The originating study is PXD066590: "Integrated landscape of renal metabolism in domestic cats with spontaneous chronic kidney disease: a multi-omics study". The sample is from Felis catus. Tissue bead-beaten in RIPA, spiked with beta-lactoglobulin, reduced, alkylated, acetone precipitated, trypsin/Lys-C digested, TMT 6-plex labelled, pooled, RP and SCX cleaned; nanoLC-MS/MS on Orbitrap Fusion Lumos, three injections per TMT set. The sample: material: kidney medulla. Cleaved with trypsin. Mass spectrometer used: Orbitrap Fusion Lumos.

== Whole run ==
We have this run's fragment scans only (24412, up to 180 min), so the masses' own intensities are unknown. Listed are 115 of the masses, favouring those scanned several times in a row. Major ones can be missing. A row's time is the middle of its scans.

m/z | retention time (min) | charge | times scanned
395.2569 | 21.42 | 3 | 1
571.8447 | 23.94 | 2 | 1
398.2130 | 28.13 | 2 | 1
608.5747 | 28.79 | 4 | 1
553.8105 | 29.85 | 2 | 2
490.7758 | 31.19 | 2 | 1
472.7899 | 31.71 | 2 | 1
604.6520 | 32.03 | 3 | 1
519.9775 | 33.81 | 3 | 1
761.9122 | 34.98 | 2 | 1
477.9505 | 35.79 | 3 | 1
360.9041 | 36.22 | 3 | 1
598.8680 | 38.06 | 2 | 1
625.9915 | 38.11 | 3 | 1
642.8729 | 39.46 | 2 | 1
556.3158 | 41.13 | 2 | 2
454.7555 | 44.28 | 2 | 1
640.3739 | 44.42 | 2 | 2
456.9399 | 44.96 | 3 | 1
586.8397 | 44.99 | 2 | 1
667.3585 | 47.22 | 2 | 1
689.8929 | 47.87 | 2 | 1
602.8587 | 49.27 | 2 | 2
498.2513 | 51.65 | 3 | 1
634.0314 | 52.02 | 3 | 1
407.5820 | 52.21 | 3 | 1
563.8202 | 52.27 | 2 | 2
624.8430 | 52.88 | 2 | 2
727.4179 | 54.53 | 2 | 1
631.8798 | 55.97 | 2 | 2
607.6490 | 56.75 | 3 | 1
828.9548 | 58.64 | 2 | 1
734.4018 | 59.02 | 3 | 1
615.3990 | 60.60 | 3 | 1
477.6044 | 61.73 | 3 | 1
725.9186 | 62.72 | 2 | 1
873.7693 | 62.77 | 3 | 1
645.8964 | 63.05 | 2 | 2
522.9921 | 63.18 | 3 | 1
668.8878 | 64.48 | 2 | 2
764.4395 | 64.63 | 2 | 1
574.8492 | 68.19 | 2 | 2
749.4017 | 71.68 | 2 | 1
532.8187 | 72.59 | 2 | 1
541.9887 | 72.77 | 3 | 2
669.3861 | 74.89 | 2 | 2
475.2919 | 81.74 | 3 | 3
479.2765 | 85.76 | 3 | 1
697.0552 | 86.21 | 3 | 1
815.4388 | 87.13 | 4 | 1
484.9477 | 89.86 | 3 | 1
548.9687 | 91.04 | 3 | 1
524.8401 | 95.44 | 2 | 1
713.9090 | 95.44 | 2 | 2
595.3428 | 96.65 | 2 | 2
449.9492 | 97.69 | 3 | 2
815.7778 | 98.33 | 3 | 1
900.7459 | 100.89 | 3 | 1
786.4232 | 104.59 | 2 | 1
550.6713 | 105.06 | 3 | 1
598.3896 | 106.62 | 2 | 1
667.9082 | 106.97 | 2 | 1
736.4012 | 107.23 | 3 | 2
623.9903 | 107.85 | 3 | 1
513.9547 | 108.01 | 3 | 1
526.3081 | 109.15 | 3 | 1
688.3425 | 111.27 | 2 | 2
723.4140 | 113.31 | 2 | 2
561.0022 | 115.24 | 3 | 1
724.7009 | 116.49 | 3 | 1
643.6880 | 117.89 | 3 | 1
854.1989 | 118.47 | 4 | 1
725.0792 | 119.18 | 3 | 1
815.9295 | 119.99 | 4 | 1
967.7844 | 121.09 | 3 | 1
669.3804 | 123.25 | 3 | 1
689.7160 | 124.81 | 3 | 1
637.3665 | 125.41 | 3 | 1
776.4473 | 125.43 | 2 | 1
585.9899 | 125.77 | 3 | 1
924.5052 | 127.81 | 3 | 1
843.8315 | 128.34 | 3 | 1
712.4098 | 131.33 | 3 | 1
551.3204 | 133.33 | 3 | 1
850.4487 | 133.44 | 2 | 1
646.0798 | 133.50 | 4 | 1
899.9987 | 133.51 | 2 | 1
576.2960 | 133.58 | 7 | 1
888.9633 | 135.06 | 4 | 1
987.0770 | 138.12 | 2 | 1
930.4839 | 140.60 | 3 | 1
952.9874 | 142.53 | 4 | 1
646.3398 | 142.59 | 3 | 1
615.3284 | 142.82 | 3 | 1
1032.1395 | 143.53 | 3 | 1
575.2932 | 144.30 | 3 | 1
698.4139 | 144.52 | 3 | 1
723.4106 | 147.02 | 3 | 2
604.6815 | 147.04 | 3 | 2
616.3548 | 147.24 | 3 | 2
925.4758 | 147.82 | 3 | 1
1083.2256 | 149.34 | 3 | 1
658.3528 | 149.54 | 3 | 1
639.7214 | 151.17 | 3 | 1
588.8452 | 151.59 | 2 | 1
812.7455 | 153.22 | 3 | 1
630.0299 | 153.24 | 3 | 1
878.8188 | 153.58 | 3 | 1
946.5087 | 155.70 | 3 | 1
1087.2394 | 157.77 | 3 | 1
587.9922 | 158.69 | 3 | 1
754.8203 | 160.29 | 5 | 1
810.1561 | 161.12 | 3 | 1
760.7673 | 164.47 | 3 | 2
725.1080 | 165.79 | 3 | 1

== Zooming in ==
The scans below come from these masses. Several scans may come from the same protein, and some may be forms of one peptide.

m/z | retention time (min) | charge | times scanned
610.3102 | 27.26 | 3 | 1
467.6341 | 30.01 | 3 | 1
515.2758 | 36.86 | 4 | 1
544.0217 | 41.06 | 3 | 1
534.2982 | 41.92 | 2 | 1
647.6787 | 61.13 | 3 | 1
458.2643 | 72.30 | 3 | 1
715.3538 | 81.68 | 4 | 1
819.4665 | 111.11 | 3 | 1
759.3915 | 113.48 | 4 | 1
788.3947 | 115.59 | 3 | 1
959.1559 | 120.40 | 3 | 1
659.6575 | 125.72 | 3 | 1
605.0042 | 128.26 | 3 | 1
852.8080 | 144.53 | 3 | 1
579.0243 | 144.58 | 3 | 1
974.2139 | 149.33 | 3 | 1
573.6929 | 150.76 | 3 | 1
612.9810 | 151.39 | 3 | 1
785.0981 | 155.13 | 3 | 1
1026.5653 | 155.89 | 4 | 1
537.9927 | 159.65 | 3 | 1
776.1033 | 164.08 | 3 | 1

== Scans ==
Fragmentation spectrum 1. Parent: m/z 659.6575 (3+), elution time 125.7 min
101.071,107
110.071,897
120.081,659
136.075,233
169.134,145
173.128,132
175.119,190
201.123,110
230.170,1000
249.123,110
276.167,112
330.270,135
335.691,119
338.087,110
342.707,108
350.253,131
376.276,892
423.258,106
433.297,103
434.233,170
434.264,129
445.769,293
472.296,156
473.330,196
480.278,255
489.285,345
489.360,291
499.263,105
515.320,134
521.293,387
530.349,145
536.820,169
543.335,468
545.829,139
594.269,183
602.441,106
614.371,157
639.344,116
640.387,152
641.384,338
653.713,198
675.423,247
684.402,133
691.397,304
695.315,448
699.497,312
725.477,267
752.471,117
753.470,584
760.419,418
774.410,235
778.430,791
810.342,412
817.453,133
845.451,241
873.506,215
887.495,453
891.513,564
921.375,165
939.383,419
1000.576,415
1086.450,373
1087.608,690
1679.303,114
Call: [TMT6plex]-YQLGSLFEDTC[Carbamidomethyl]SATR
How sure: very strong
Fragment annotation:
immonium Q: 101.07
immonium F: 120.08
immonium Y: 136.08
y1: 175.12
tag ion: 230.17
y2: 276.17
y4: 434.23
b2: 521.29
y5: 594.27
b4: 691.40
y6: 695.32
b5-18: 760.42
b5: 778.43
y7: 810.34
b6-18: 873.51
b6: 891.51
y8-18: 921.38
y8: 939.38
y9: 1086.45
Further peaks fit a co-eluting peptide: [TMT6plex]-IEAPLHSLLEQTQLR, 3+, precursor 659.72. Ions: b2 472.30, b3 543.34, b4 640.39, b5 753.47, y6 774.41, y7 887.50, y8 1000.58, y9 1087.61

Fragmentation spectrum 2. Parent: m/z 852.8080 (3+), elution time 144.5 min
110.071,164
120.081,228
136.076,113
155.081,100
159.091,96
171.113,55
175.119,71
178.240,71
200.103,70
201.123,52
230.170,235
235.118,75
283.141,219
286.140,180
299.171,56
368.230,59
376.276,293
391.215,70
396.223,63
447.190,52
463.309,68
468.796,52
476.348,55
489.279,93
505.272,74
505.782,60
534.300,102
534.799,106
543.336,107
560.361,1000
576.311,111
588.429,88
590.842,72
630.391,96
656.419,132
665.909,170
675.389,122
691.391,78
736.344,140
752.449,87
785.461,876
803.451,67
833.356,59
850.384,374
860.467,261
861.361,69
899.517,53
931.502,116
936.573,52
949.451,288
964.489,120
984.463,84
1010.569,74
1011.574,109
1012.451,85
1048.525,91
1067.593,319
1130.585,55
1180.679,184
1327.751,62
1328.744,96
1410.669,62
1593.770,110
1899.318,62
Call: [TMT6plex]-ALELEPGAGLFVAQAGGADPSK[TMT6plex]
How sure: very strong
Fragment annotation:
immonium F: 120.08
internal-PG: 155.08
internal-GL: 171.11
internal-AQ: 200.10
tag ion: 230.17
internal-PGAG: 283.14
internal-VAQ: 299.17
y1: 376.28
internal-PGAGL: 396.22
y2: 463.31
b3: 543.34
y3: 560.36
b4: 656.42
y4: 675.39
b5: 785.46
y6: 803.45
y7: 860.47
y8: 931.50
b8: 1010.57
b9: 1067.59
b10: 1180.68
b11: 1327.75
b11 iso1: 1328.74

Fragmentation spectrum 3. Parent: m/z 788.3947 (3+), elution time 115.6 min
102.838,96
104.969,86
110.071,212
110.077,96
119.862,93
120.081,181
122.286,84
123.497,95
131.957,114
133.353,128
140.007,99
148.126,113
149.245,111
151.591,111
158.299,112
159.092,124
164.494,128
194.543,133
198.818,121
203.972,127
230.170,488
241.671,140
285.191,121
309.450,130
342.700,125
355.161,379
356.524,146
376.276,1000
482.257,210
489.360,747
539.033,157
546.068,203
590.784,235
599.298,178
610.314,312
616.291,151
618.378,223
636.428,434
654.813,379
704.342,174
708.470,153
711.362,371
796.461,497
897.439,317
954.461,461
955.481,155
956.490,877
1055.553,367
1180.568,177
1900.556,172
Call: [TMT6plex]-DHQTWGPEQVC[Carbamidomethyl]C[Carbamidomethyl]FLK[TMT6plex]
How sure: very strong
Fragment annotation:
immonium H: 110.07
immonium F: 120.08
immonium W: 159.09
tag ion: 230.17
internal-PEQ: 355.16
y1: 376.28
b2: 482.26
y2: 489.36
b8^2+: 590.78
b3: 610.31
y3: 636.43
b9^2+: 654.81
b10^2+: 704.34
b4: 711.36
y4: 796.46
b5: 897.44
b6: 954.46
y5: 956.49
y6: 1055.55
b8: 1180.57

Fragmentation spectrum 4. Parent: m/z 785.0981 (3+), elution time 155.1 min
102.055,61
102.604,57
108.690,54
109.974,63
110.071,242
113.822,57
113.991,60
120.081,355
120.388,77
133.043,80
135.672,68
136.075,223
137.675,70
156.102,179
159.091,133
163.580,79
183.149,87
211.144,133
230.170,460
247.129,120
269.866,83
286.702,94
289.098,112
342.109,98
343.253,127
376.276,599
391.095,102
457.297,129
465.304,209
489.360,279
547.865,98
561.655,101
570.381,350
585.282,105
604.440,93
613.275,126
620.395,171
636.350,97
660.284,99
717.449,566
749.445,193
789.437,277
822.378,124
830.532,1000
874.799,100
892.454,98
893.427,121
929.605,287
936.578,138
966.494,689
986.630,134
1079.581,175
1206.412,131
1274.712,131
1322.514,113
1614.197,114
Call: [TMT6plex]-LNIFLVGC[Carbamidomethyl]GAIGC[Carbamidomethyl]EMLK[TMT6plex]
How sure: very strong
Fragment annotation:
immonium E: 102.06
immonium F: 120.08
immonium C(cam): 133.04
tag ion: 230.17
internal-C[Carbamidomethyl]GA: 289.10
b1: 343.25
y1: 376.28
b2: 457.30
y2: 489.36
b3: 570.38
y3: 620.40
b4: 717.45
y4: 749.45
b5: 830.53
y14^2+: 892.45
b6: 929.61
y6: 966.49
b7: 986.63
y7: 1079.58
b10: 1274.71

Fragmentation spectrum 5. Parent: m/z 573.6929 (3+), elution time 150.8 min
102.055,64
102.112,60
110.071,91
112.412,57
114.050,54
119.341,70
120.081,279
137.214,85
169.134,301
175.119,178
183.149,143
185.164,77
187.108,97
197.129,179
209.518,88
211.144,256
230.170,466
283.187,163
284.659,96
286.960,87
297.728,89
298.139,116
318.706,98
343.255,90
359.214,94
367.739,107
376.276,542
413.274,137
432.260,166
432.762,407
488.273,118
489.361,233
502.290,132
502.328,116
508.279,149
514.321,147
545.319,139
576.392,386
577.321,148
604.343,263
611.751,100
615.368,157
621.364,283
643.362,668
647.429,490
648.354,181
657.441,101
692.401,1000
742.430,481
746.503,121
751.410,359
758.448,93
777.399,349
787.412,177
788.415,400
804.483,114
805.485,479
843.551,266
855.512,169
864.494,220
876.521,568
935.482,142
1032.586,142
Call: [TMT6plex]-MFLALAPVASIK[TMT6plex]
How sure: very strong
Fragment annotation:
immonium F: 120.08
tag ion: 230.17
y1: 376.28
y6-18^2+: 413.27
y2: 489.36
b2: 508.28
y3: 576.39
b3: 621.36
y4: 647.43
b4: 692.40
y5: 746.50
b5: 805.49
y6: 843.55
b6: 876.52

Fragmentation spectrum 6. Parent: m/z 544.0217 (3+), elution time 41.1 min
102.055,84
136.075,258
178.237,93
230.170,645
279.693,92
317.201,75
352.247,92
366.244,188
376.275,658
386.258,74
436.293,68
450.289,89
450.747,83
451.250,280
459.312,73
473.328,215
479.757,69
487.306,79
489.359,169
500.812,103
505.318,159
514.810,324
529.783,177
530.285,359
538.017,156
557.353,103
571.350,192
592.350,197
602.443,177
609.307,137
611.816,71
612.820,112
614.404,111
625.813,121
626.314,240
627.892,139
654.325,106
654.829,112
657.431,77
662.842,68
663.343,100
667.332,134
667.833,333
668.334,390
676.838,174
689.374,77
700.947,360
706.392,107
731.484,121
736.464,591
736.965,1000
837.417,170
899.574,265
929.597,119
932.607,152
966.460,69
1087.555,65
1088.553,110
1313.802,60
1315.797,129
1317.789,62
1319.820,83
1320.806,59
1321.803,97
Call: [TMT6plex]-SGK[TMT6plex]PAELLK[TMT6plex]
How sure: very strong
Fragment annotation:
immonium E: 102.06
tag ion: 230.17
b1: 317.20
b3^2+: 366.24
y1: 376.28
b5^2+: 450.29
y2: 489.36
b6^2+: 514.81
precursor-18^3+: 538.02
b7^2+: 571.35
y3: 602.44
b8^2+: 627.89
y8^2+: 657.43
b3: 731.48
b5: 899.57

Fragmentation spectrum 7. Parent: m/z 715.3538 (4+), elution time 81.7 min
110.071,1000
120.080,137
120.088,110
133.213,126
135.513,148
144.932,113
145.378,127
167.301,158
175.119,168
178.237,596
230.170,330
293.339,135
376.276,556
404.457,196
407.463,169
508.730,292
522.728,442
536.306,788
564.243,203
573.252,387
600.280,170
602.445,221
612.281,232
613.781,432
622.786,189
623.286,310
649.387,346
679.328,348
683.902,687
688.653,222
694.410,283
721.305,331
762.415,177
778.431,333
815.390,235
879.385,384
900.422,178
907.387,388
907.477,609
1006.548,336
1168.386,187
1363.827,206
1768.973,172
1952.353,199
Call: RC[Carbamidomethyl]EAFGWHTVIVDGHSVEELC[Carbamidomethyl]K[TMT6plex]
How sure: very strong
Fragment annotation:
immonium H: 110.07
immonium F: 120.08
tag ion: 230.17
y1: 376.28
b8^2+: 522.73
y2: 536.31
b9-18^2+: 564.24
b9^2+: 573.25
b10-18^2+: 613.78
b10^2+: 622.79
y3: 649.39
b11^2+: 679.33
b6: 721.31
y4: 778.43
b7: 907.39
y5: 907.48
y6: 1006.55

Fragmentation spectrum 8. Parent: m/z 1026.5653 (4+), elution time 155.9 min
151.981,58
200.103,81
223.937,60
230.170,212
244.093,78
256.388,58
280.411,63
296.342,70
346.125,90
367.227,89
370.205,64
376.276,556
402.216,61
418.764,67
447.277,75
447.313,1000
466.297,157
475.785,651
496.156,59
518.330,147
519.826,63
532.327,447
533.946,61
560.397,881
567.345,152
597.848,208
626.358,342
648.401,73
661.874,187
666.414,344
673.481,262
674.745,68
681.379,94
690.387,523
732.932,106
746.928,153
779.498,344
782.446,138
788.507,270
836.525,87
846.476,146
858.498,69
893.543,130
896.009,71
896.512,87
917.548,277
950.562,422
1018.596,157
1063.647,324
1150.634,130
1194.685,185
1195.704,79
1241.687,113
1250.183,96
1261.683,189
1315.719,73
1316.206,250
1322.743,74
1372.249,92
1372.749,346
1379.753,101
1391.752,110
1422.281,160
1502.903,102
Call: [TMT6plex]-HVTVIGGGLMGAGIAQVAAATGHTVMLVDQTEDILAK[TMT6plex]
How sure: very strong
Fragment annotation:
internal-AQ: 200.10
tag ion: 230.17
internal-DQ: 244.09
internal-TED: 346.13
b1: 367.23
internal-GIAQ: 370.21
y1: 376.28
b6^2+: 418.76
b7^2+: 447.28
y2: 447.31
b2: 466.30
b8^2+: 475.79
b9^2+: 532.33
y3: 560.40
b3: 567.35
b10^2+: 597.85
b11^2+: 626.36
b4-18: 648.40
b12^2+: 661.87
b4: 666.41
y4: 673.48
b13-18^2+: 681.38
b13^2+: 690.39
b14^2+: 746.93
b5: 779.50
b15^2+: 782.45
y5: 788.51
b6: 836.53
b16^2+: 846.48
b7: 893.54
b17^2+: 896.01
b17^2+ iso1: 896.51
y6: 917.55
b8: 950.56
y7: 1018.60
b9: 1063.65
b10: 1194.69
b25^2+: 1250.18
y9: 1261.68
b26^2+: 1315.72
b12: 1322.74
b27^2+: 1372.25

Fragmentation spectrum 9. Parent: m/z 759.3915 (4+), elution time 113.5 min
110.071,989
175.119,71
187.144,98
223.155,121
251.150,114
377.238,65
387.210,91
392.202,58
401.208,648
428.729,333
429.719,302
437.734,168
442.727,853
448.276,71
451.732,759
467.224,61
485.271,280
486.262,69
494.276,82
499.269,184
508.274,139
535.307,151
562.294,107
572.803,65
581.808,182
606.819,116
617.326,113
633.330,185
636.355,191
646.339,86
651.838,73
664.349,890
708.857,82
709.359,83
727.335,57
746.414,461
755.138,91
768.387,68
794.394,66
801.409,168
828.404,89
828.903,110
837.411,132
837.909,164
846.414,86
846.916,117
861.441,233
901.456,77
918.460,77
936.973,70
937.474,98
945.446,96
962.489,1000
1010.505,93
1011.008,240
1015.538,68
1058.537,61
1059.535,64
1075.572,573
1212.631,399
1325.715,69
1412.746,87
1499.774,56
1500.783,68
Call: [TMT6plex]-FASEHTIFASNTSSLHITDIANATTR
How sure: very strong
Fragment annotation:
immonium H: 110.07
y1: 175.12
internal-LH-28: 223.16
internal-LH: 251.15
b1: 377.24
b5-18^2+: 392.20
b5^2+: 401.21
b6-18^2+: 442.73
b2: 448.28
b6^2+: 451.73
internal-HITD: 467.22
b7-18^2+: 499.27
b7^2+: 508.27
b3: 535.31
y5: 562.29
b8-18^2+: 572.80
b8^2+: 581.81
y11^2+: 606.82
b9^2+: 617.33
y6: 633.33
a4: 636.36
b4-18: 646.34
b10-18^2+: 651.84
b4: 664.35
b11-18^2+: 708.86
b11-18^2+ iso1: 709.36
y7: 746.41
precursor-17^4+: 755.14
b12^2+: 768.39
b5: 801.41
b14-18^2+: 846.41
b14-18^2+ iso1: 846.92
y8: 861.44
y17^2+: 901.46
y18^2+: 936.97
y18^2+ iso1: 937.47
y9: 962.49
y19^2+: 1010.51
b7: 1015.54
y10-17: 1058.54
y10-17 iso1: 1059.54
y10: 1075.57
y11: 1212.63
y12: 1325.72
y13: 1412.75
y14: 1499.77
y14 iso1: 1500.78

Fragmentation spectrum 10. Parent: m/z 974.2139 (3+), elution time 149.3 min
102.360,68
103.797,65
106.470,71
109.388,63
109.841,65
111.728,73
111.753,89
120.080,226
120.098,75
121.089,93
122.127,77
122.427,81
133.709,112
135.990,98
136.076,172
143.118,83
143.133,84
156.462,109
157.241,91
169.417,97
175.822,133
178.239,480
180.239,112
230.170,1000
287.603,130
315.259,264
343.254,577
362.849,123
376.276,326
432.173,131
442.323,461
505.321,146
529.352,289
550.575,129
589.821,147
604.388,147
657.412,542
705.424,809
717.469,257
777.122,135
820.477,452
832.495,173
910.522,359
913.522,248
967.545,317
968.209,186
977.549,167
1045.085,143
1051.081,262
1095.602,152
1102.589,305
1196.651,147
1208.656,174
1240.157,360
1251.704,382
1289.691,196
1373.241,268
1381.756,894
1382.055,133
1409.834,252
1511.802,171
Call: [TMT6plex]-LVSQYFQTVTDYGK[TMT6plex]DLVEK[TMT6plex]
How sure: very strong
Fragment annotation:
immonium F: 120.08
immonium Y: 136.08
tag ion: 230.17
a1: 315.26
b1: 343.25
y1: 376.28
b2: 442.32
y2: 505.32
b3: 529.35
y3: 604.39
b4: 657.41
y8^2+: 705.42
y4: 717.47
b5: 820.48
y5: 832.50
y12^2+: 913.52
b6: 967.55
precursor-18^3+: 968.21
y13^2+: 977.55
b14^2+: 1045.09
y14^2+: 1051.08
b7: 1095.60
b15^2+: 1102.59
b8: 1196.65
b17^2+: 1208.66
y17^2+: 1240.16
y18^2+: 1289.69
y8: 1409.83
b11: 1511.80

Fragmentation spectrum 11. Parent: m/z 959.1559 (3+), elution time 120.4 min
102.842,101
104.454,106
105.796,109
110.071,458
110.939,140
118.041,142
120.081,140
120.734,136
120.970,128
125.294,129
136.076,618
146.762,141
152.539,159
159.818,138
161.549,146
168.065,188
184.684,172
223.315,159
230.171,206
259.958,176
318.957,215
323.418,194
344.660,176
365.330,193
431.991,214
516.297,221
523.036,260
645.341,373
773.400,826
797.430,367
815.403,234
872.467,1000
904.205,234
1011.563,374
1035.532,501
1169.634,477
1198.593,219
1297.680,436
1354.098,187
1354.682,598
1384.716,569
Call: [TMT6plex]-TGQEQVYYVGHSQGTTIGFIAFSR
How sure: very strong
Fragment annotation:
immonium H: 110.07
immonium F: 120.08
immonium Y: 136.08
tag ion: 230.17
b3: 516.30
b4: 645.34
b5: 773.40
y7: 797.43
b6: 872.47
y9: 1011.56
b7: 1035.53
y11: 1169.63
b8: 1198.59
b10: 1354.68
y13: 1384.72

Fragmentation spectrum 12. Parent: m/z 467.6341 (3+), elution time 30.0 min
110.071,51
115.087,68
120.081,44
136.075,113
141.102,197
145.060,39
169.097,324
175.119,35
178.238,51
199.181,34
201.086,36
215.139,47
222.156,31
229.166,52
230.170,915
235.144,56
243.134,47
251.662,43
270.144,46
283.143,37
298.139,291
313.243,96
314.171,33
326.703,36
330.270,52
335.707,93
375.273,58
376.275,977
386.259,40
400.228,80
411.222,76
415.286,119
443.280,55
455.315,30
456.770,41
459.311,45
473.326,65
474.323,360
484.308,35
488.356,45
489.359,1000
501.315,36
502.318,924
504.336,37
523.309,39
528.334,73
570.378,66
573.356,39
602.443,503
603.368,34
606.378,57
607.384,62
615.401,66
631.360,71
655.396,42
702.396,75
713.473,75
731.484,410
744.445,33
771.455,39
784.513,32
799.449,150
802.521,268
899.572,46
Against scan 6, this peptide measures about 229.16 Da lighter. Shared peaks include scan 6's y1, y2 and y3. Moved by the same mass, divided by the ion's charge: that scan's b3 to 502.32, b3^2+ to 251.66, b5^2+ to 335.71, b6^2+ to 400.23, b7^2+ to 456.77.
Call: SGK[TMT6plex]PAELLK[TMT6plex]
How sure: very strong
Fragment annotation:
internal-PA-28: 141.10
b2: 145.06
internal-PA: 169.10
internal-AE: 201.09
internal-EL-28: 215.14
tag ion: 230.17
internal-EL: 243.13
b3^2+: 251.66
internal-PAE: 298.14
internal-AEL: 314.17
b5-18^2+: 326.70
b5^2+: 335.71
y1: 376.28
b6^2+: 400.23
internal-PAEL: 411.22
internal-GK[TMT6plex]: 415.29
internal-K[TMT6plex]P: 455.32
b7^2+: 456.77
a3: 474.32
b3-18: 484.31
y2: 489.36
b3: 502.32
y3: 602.44
internal-K[TMT6plex]PAE: 655.40
y4-18: 713.47
y4: 731.48
a6: 771.46
y5-18: 784.51
b6: 799.45
y5: 802.52
y6: 899.57

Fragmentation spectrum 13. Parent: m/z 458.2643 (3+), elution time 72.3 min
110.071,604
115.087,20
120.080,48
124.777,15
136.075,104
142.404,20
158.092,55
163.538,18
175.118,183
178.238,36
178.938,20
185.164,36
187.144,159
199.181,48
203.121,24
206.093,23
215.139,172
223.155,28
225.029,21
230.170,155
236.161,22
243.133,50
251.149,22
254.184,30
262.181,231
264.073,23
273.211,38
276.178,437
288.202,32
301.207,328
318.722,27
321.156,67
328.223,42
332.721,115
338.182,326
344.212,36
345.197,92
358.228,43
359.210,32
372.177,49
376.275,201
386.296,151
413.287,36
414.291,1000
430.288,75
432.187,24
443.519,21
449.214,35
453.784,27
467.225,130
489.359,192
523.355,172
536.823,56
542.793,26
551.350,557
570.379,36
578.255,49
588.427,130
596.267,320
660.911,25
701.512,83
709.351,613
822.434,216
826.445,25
Call: [TMT6plex]-ALHLLEEYR
How sure: very strong
Fragment annotation:
immonium H: 110.07
immonium Y: 136.08
y1-17: 158.09
y1: 175.12
internal-LE-28: 215.14
internal-LH-28: 223.16
tag ion: 230.17
internal-LE: 243.13
internal-LH: 251.15
a1: 273.21
b3^2+: 276.18
b1: 301.21
y2-17: 321.16
b4^2+: 332.72
y2: 338.18
internal-LEE: 372.18
a2: 386.30
b2: 414.29
y3-18: 449.21
b6^2+: 453.78
y3: 467.23
a3: 523.36
b3: 551.35
y4-18: 578.26
y4: 596.27
y5: 709.35
y6: 822.43

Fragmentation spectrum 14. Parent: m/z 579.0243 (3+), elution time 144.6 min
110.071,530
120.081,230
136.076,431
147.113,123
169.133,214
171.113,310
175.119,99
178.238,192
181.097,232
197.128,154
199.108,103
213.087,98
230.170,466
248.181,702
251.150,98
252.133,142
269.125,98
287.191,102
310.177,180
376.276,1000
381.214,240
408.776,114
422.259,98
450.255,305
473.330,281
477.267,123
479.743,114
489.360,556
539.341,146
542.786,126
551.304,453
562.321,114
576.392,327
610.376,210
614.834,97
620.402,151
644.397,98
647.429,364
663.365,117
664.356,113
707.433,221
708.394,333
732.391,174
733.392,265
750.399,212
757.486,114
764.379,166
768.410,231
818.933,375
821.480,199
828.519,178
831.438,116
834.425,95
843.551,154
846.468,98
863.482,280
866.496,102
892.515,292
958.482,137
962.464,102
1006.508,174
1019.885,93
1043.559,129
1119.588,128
Compared with scan 5, the neutral mass is about 15.99 Da heavier. The peaks in common include scan 5's y1, y2, y3, y4 and y6. Moved by the same mass: that scan's b4 to 708.39, b5 to 821.48, b6 to 892.52.
Call: [TMT6plex]-M[Oxidation]FLALAPVASIK[TMT6plex]
How sure: very strong
Fragment annotation:
immonium F: 120.08
tag ion: 230.17
y1: 376.28
y2: 489.36
y3: 576.39
b4-64: 644.40
y4: 647.43
b4: 708.39
b5-64: 757.49
b5: 821.48
b6-64: 828.52
y6: 843.55
b6: 892.52

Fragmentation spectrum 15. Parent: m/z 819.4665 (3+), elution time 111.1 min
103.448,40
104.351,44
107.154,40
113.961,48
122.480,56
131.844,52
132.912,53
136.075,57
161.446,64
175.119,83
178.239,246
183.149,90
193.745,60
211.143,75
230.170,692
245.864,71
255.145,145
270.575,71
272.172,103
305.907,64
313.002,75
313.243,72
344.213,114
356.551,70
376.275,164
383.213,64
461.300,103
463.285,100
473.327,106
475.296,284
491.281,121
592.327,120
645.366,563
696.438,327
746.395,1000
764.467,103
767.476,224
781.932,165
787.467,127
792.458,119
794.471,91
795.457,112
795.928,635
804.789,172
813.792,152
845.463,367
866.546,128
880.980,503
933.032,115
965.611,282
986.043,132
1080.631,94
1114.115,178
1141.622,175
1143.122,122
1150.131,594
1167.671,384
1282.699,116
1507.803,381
Call: [TMT6plex]-NFTK[TMT6plex]PQDSDVVAPLITPR
How sure: very strong
Fragment annotation:
y1: 175.12
internal-PL-28: 183.15
internal-PL: 211.14
tag ion: 230.17
y2-17: 255.15
y2: 272.17
b1: 344.21
a2: 463.29
b4^2+: 475.30
b2: 491.28
b3: 592.33
b7^2+: 645.37
y6: 696.44
b9^2+: 746.40
y7: 767.48
b10^2+: 795.93
precursor-17^3+: 813.79
b11^2+: 845.46
y8: 866.55
b12^2+: 880.98
y15^2+: 933.03
y9: 965.61
b14^2+: 986.04
y10: 1080.63
y11: 1167.67
y12: 1282.70
y14: 1507.80

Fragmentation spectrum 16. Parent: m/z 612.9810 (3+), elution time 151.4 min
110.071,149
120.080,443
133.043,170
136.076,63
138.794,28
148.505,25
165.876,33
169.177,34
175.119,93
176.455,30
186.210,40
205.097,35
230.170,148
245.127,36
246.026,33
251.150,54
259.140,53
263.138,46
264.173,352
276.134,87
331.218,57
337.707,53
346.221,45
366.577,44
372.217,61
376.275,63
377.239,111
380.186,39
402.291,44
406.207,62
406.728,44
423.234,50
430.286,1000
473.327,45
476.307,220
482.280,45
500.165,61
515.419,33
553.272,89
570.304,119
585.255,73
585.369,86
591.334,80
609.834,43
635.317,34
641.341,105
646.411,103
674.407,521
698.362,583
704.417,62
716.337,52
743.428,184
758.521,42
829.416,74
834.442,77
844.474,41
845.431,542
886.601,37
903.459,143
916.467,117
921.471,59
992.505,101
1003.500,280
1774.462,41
Call: [TMT6plex]-TVPFC[Carbamidomethyl]SAFGAFFTR
How sure: very strong
Fragment annotation:
immonium F: 120.08
immonium C(cam): 133.04
y1: 175.12
internal-FG: 205.10
tag ion: 230.17
internal-PF: 245.13
y2-17: 259.14
internal-AFG: 276.13
b1: 331.22
a2: 402.29
y3-17: 406.21
y3: 423.23
b2: 430.29
y4-17: 553.27
y4: 570.30
y5: 641.34
a4: 646.41
b4: 674.41
y6: 698.36
b5: 834.44
y7: 845.43
b6-18: 903.46
y8: 916.47
b6: 921.47
b7: 992.51
y9: 1003.50

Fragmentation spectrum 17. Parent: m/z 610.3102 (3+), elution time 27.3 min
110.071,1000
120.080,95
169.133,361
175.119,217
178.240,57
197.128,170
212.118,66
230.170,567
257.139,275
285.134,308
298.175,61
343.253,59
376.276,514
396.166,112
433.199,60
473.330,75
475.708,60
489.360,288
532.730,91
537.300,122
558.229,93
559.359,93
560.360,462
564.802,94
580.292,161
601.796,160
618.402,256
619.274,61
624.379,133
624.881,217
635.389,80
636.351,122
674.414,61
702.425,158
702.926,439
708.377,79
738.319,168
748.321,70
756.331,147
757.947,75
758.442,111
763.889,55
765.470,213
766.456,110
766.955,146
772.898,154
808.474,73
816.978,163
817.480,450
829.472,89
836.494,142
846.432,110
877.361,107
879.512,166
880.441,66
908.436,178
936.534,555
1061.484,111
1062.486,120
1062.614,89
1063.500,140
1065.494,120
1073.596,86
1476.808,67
Call: HFEGSPTHGNFELK[TMT6plex]
How sure: very strong
Fragment annotation:
immonium H: 110.07
immonium F: 120.08
tag ion: 230.17
a2: 257.14
b2: 285.13
y1: 376.28
b3-18: 396.17
b9^2+: 475.71
y2: 489.36
b10^2+: 532.73
y7^2+: 537.30
b5: 558.23
y3: 618.40
y9^2+: 636.35
y11^2+: 708.38
b7-18: 738.32
b7: 756.33
y12-18^2+: 763.89
y4: 765.47
y12^2+: 772.90
y13^2+: 846.43
y5: 879.51
y6: 936.53
y7: 1073.60

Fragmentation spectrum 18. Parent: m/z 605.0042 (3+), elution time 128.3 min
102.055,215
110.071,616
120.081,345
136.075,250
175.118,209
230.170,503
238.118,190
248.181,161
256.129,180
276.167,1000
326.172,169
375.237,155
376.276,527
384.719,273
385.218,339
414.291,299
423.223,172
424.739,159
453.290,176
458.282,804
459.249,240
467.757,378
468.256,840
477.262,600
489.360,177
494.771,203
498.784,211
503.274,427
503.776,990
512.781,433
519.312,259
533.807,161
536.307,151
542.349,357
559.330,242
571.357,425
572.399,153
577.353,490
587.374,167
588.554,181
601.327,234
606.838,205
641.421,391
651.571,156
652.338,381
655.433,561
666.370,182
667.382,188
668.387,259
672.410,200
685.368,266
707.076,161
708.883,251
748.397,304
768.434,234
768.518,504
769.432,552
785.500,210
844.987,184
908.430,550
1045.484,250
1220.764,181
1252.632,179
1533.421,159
Call: [TMT6plex]-ALQLLHC[Carbamidomethyl]FPLDTR
How sure: very strong
Fragment annotation:
immonium H: 110.07
immonium F: 120.08
y1: 175.12
tag ion: 230.17
y2: 276.17
internal-PLD: 326.17
b2: 414.29
b6^2+: 453.29
b3: 542.35
y5: 601.33
b8^2+: 606.84
b4: 655.43
y6: 748.40
b5: 768.52
b11^2+: 769.43
y7: 908.43
y8: 1045.48

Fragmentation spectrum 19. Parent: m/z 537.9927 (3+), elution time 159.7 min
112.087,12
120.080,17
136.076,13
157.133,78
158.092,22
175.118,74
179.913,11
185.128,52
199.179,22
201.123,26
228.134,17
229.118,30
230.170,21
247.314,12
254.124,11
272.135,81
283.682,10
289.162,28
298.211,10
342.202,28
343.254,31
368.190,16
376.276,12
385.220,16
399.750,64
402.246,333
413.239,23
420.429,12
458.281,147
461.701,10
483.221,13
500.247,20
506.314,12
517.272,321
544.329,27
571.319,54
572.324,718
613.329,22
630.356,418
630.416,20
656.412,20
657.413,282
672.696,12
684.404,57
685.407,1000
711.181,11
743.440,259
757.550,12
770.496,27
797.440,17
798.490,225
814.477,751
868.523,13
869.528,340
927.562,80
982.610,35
Call: [TMT6plex]-LDNLIAILDINR
How sure: very strong
Fragment annotation:
immonium R-17: 112.09
internal-IA-28: 157.13
y1-17: 158.09
y1: 175.12
internal-IA: 185.13
internal-LD-28: 201.12
internal-NL: 228.13
internal-LD: 229.12
tag ion: 230.17
y2-17: 272.14
y2: 289.16
internal-LIA: 298.21
internal-ILD: 342.20
b1: 343.25
y3-17: 385.22
y3: 402.25
internal-AILD: 413.24
b2: 458.28
y4-17: 500.25
y4: 517.27
a3: 544.33
b3: 572.32
y5-17: 613.33
y5: 630.36
a4: 657.41
b4: 685.41
y6: 743.44
a5: 770.50
b5: 798.49
y7: 814.48
b6: 869.53
y8: 927.56
b7: 982.61

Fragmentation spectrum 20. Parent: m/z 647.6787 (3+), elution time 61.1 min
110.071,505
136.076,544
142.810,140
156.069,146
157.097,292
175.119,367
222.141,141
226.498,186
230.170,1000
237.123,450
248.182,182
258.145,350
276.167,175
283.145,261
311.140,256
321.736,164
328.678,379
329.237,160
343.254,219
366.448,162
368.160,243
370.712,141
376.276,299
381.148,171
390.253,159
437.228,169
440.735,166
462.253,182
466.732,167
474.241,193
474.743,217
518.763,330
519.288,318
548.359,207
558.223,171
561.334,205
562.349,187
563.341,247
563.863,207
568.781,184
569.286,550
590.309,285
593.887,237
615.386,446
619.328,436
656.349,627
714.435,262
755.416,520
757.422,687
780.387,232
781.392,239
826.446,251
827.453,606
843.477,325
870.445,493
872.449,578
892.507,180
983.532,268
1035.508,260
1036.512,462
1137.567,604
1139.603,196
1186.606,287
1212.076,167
Call: not identified

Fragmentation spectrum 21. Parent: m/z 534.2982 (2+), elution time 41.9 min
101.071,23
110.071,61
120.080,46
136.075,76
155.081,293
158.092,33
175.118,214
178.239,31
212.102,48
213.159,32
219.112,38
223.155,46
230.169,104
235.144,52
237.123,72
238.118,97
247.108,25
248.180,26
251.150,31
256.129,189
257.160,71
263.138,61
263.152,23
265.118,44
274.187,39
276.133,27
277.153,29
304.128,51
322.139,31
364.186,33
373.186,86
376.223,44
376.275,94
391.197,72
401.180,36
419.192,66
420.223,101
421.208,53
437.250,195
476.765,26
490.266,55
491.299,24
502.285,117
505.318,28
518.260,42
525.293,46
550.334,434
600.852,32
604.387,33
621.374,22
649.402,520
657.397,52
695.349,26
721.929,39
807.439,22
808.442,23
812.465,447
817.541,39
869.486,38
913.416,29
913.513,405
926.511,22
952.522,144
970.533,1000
Call: not identified

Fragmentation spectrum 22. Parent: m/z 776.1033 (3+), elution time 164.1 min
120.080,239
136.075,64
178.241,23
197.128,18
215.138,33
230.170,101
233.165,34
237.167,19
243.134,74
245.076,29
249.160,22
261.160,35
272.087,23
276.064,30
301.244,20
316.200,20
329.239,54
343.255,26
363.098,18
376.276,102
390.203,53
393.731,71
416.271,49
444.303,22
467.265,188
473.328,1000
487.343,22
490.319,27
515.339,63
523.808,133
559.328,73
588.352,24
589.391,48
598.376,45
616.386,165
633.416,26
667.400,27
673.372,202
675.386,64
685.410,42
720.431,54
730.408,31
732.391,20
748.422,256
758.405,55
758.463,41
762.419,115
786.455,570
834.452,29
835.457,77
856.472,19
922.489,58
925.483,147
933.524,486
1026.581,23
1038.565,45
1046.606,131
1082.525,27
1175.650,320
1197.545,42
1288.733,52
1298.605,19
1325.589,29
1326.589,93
Call: [TMT6plex]-LTDNIFLEILYSSDPK[TMT6plex]
How sure: very strong
Fragment annotation:
immonium F: 120.08
immonium Y: 136.08
internal-LE-28: 215.14
tag ion: 230.17
internal-IF-28: 233.17
y2^2+: 237.17
internal-LE: 243.13
internal-IF: 261.16
b1: 343.26
y1: 376.28
internal-FLE: 390.20
b2: 444.30
y2: 473.33
b3: 559.33
y3: 588.35
b4: 673.37
y4: 675.39
a5: 758.46
y5: 762.42
b5: 786.46
y6: 925.48
b6: 933.52
y7: 1038.57
b7: 1046.61
b8: 1175.65
b9: 1288.73

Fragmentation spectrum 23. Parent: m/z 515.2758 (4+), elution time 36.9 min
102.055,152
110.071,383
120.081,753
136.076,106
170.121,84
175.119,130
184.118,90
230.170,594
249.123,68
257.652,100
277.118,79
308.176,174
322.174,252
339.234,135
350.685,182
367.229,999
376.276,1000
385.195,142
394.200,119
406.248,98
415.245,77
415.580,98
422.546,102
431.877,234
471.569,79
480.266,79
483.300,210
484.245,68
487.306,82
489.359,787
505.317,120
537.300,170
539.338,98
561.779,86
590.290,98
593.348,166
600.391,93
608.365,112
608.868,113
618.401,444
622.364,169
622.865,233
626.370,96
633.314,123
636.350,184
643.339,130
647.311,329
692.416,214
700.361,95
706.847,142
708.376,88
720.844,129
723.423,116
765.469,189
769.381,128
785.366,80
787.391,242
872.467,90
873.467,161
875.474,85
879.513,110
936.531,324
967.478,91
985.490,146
Relative to scan 17, the neutral mass is about 229.17 Da heavier. Recurring here: scan 17's y2, y3, y4, y5, y6, y7^2+, y9^2+ and y11^2+. Shifted by that mass, divided by the ion's charge: scan 17's b5 to 787.39, b7 to 985.49, b9^2+ to 590.29, b10^2+ to 647.31.
Call: [TMT6plex]-HFEGSPTHGNFELK[TMT6plex]
How sure: very strong
Fragment annotation:
immonium E: 102.06
immonium H: 110.07
immonium F: 120.08
b1^2+: 184.12
tag ion: 230.17
internal-FE-28: 249.12
b2^2+: 257.65
internal-FE: 277.12
b3^2+: 322.17
a1: 339.23
b4^2+: 350.69
b1: 367.23
y1: 376.28
b5-18^2+: 385.20
b5^2+: 394.20
b10^3+: 431.88
b7-18^2+: 484.25
y2: 489.36
y7^2+: 537.30
b8^2+: 561.78
b9^2+: 590.29
y3-18: 600.39
y3: 618.40
y9^2+: 636.35
b3: 643.34
b10^2+: 647.31
b4: 700.36
y11^2+: 708.38
b11^2+: 720.84
y4: 765.47
b5-18: 769.38
b12^2+: 785.37
b5: 787.39
y5: 879.51
y6: 936.53
b7-18: 967.48
b7: 985.49

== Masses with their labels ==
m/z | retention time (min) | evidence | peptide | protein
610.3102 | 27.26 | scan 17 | HFEGSPTHGNFELK[TMT6plex] | PTGR1
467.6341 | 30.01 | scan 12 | SGK[TMT6plex]PAELLK[TMT6plex] | TKT
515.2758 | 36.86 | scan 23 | [TMT6plex]-HFEGSPTHGNFELK[TMT6plex] | PTGR1
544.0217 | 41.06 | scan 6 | [TMT6plex]-SGK[TMT6plex]PAELLK[TMT6plex] | TKT
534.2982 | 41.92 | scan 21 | unassigned | -
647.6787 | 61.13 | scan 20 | unassigned | -
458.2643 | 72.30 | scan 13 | [TMT6plex]-ALHLLEEYR | DLG1
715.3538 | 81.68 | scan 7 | RC[Carbamidomethyl]EAFGWHTVIVDGHSVEELC[Carbamidomethyl]K[TMT6plex] | TKT
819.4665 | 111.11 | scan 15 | [TMT6plex]-NFTK[TMT6plex]PQDSDVVAPLITPR | SAMHD1
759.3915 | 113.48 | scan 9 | [TMT6plex]-FASEHTIFASNTSSLHITDIANATTR | HADH
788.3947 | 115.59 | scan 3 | [TMT6plex]-DHQTWGPEQVC[Carbamidomethyl]C[Carbamidomethyl]FLK[TMT6plex] | SAMHD1
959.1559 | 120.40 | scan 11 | [TMT6plex]-TGQEQVYYVGHSQGTTIGFIAFSR | LIPA
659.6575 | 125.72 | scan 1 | [TMT6plex]-YQLGSLFEDTC[Carbamidomethyl]SATR | SLCO4A1
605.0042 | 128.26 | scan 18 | [TMT6plex]-ALQLLHC[Carbamidomethyl]FPLDTR | UBA6
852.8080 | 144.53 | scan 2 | [TMT6plex]-ALELEPGAGLFVAQAGGADPSK[TMT6plex] | COL18A1
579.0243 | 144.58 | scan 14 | [TMT6plex]-M[Oxidation]FLALAPVASIK[TMT6plex] | LIPA
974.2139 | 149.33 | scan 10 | [TMT6plex]-LVSQYFQTVTDYGK[TMT6plex]DLVEK[TMT6plex] | APOA2
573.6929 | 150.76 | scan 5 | [TMT6plex]-MFLALAPVASIK[TMT6plex] | LIPA
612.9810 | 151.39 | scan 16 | [TMT6plex]-TVPFC[Carbamidomethyl]SAFGAFFTR | TKT
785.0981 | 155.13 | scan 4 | [TMT6plex]-LNIFLVGC[Carbamidomethyl]GAIGC[Carbamidomethyl]EMLK[TMT6plex] | UBA6
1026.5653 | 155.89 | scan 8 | [TMT6plex]-HVTVIGGGLMGAGIAQVAAATGHTVMLVDQTEDILAK[TMT6plex] | HADH
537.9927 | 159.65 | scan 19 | [TMT6plex]-LDNLIAILDINR | TKT
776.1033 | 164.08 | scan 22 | [TMT6plex]-LTDNIFLEILYSSDPK[TMT6plex] | SAMHD1

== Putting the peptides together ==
- Scans 3, 15 and 22: 3 peptides of Deoxynucleoside triphosphate triphosphohydrolase SAMHD1 (SAMHD1, M3WHZ0). These scans cover residues 41-55, 422-437 and 578-595 of its 627 residues.
- Scans 4 and 18: 2 peptides of Ubiquitin-activating enzyme E1 C-terminal domain-containing protein (UBA6, A0ABI7XLC8). These scans cover residues 461-477 and 715-727 of its 1052 residues.
- Scans 5, 11 and 14: 2 peptides of Lipase A, lysosomal acid type (LIPA, A0ABI7WC50). These scans cover residues 289-312 and 322-333 of its 517 residues.
- Scans 6, 7, 12, 16 and 19: 4 peptides of Transketolase (TKT, A0ABI7YVR3). These scans cover residues 238-249, 268-289, 445-458 and 658-666 of its 686 residues.
- Scans 8 and 9: 2 peptides of 3-hydroxyacyl-CoA dehydrogenase (HADH, A0ABI7YC58). These scans cover residues 29-65 and 137-162 of its 314 residues.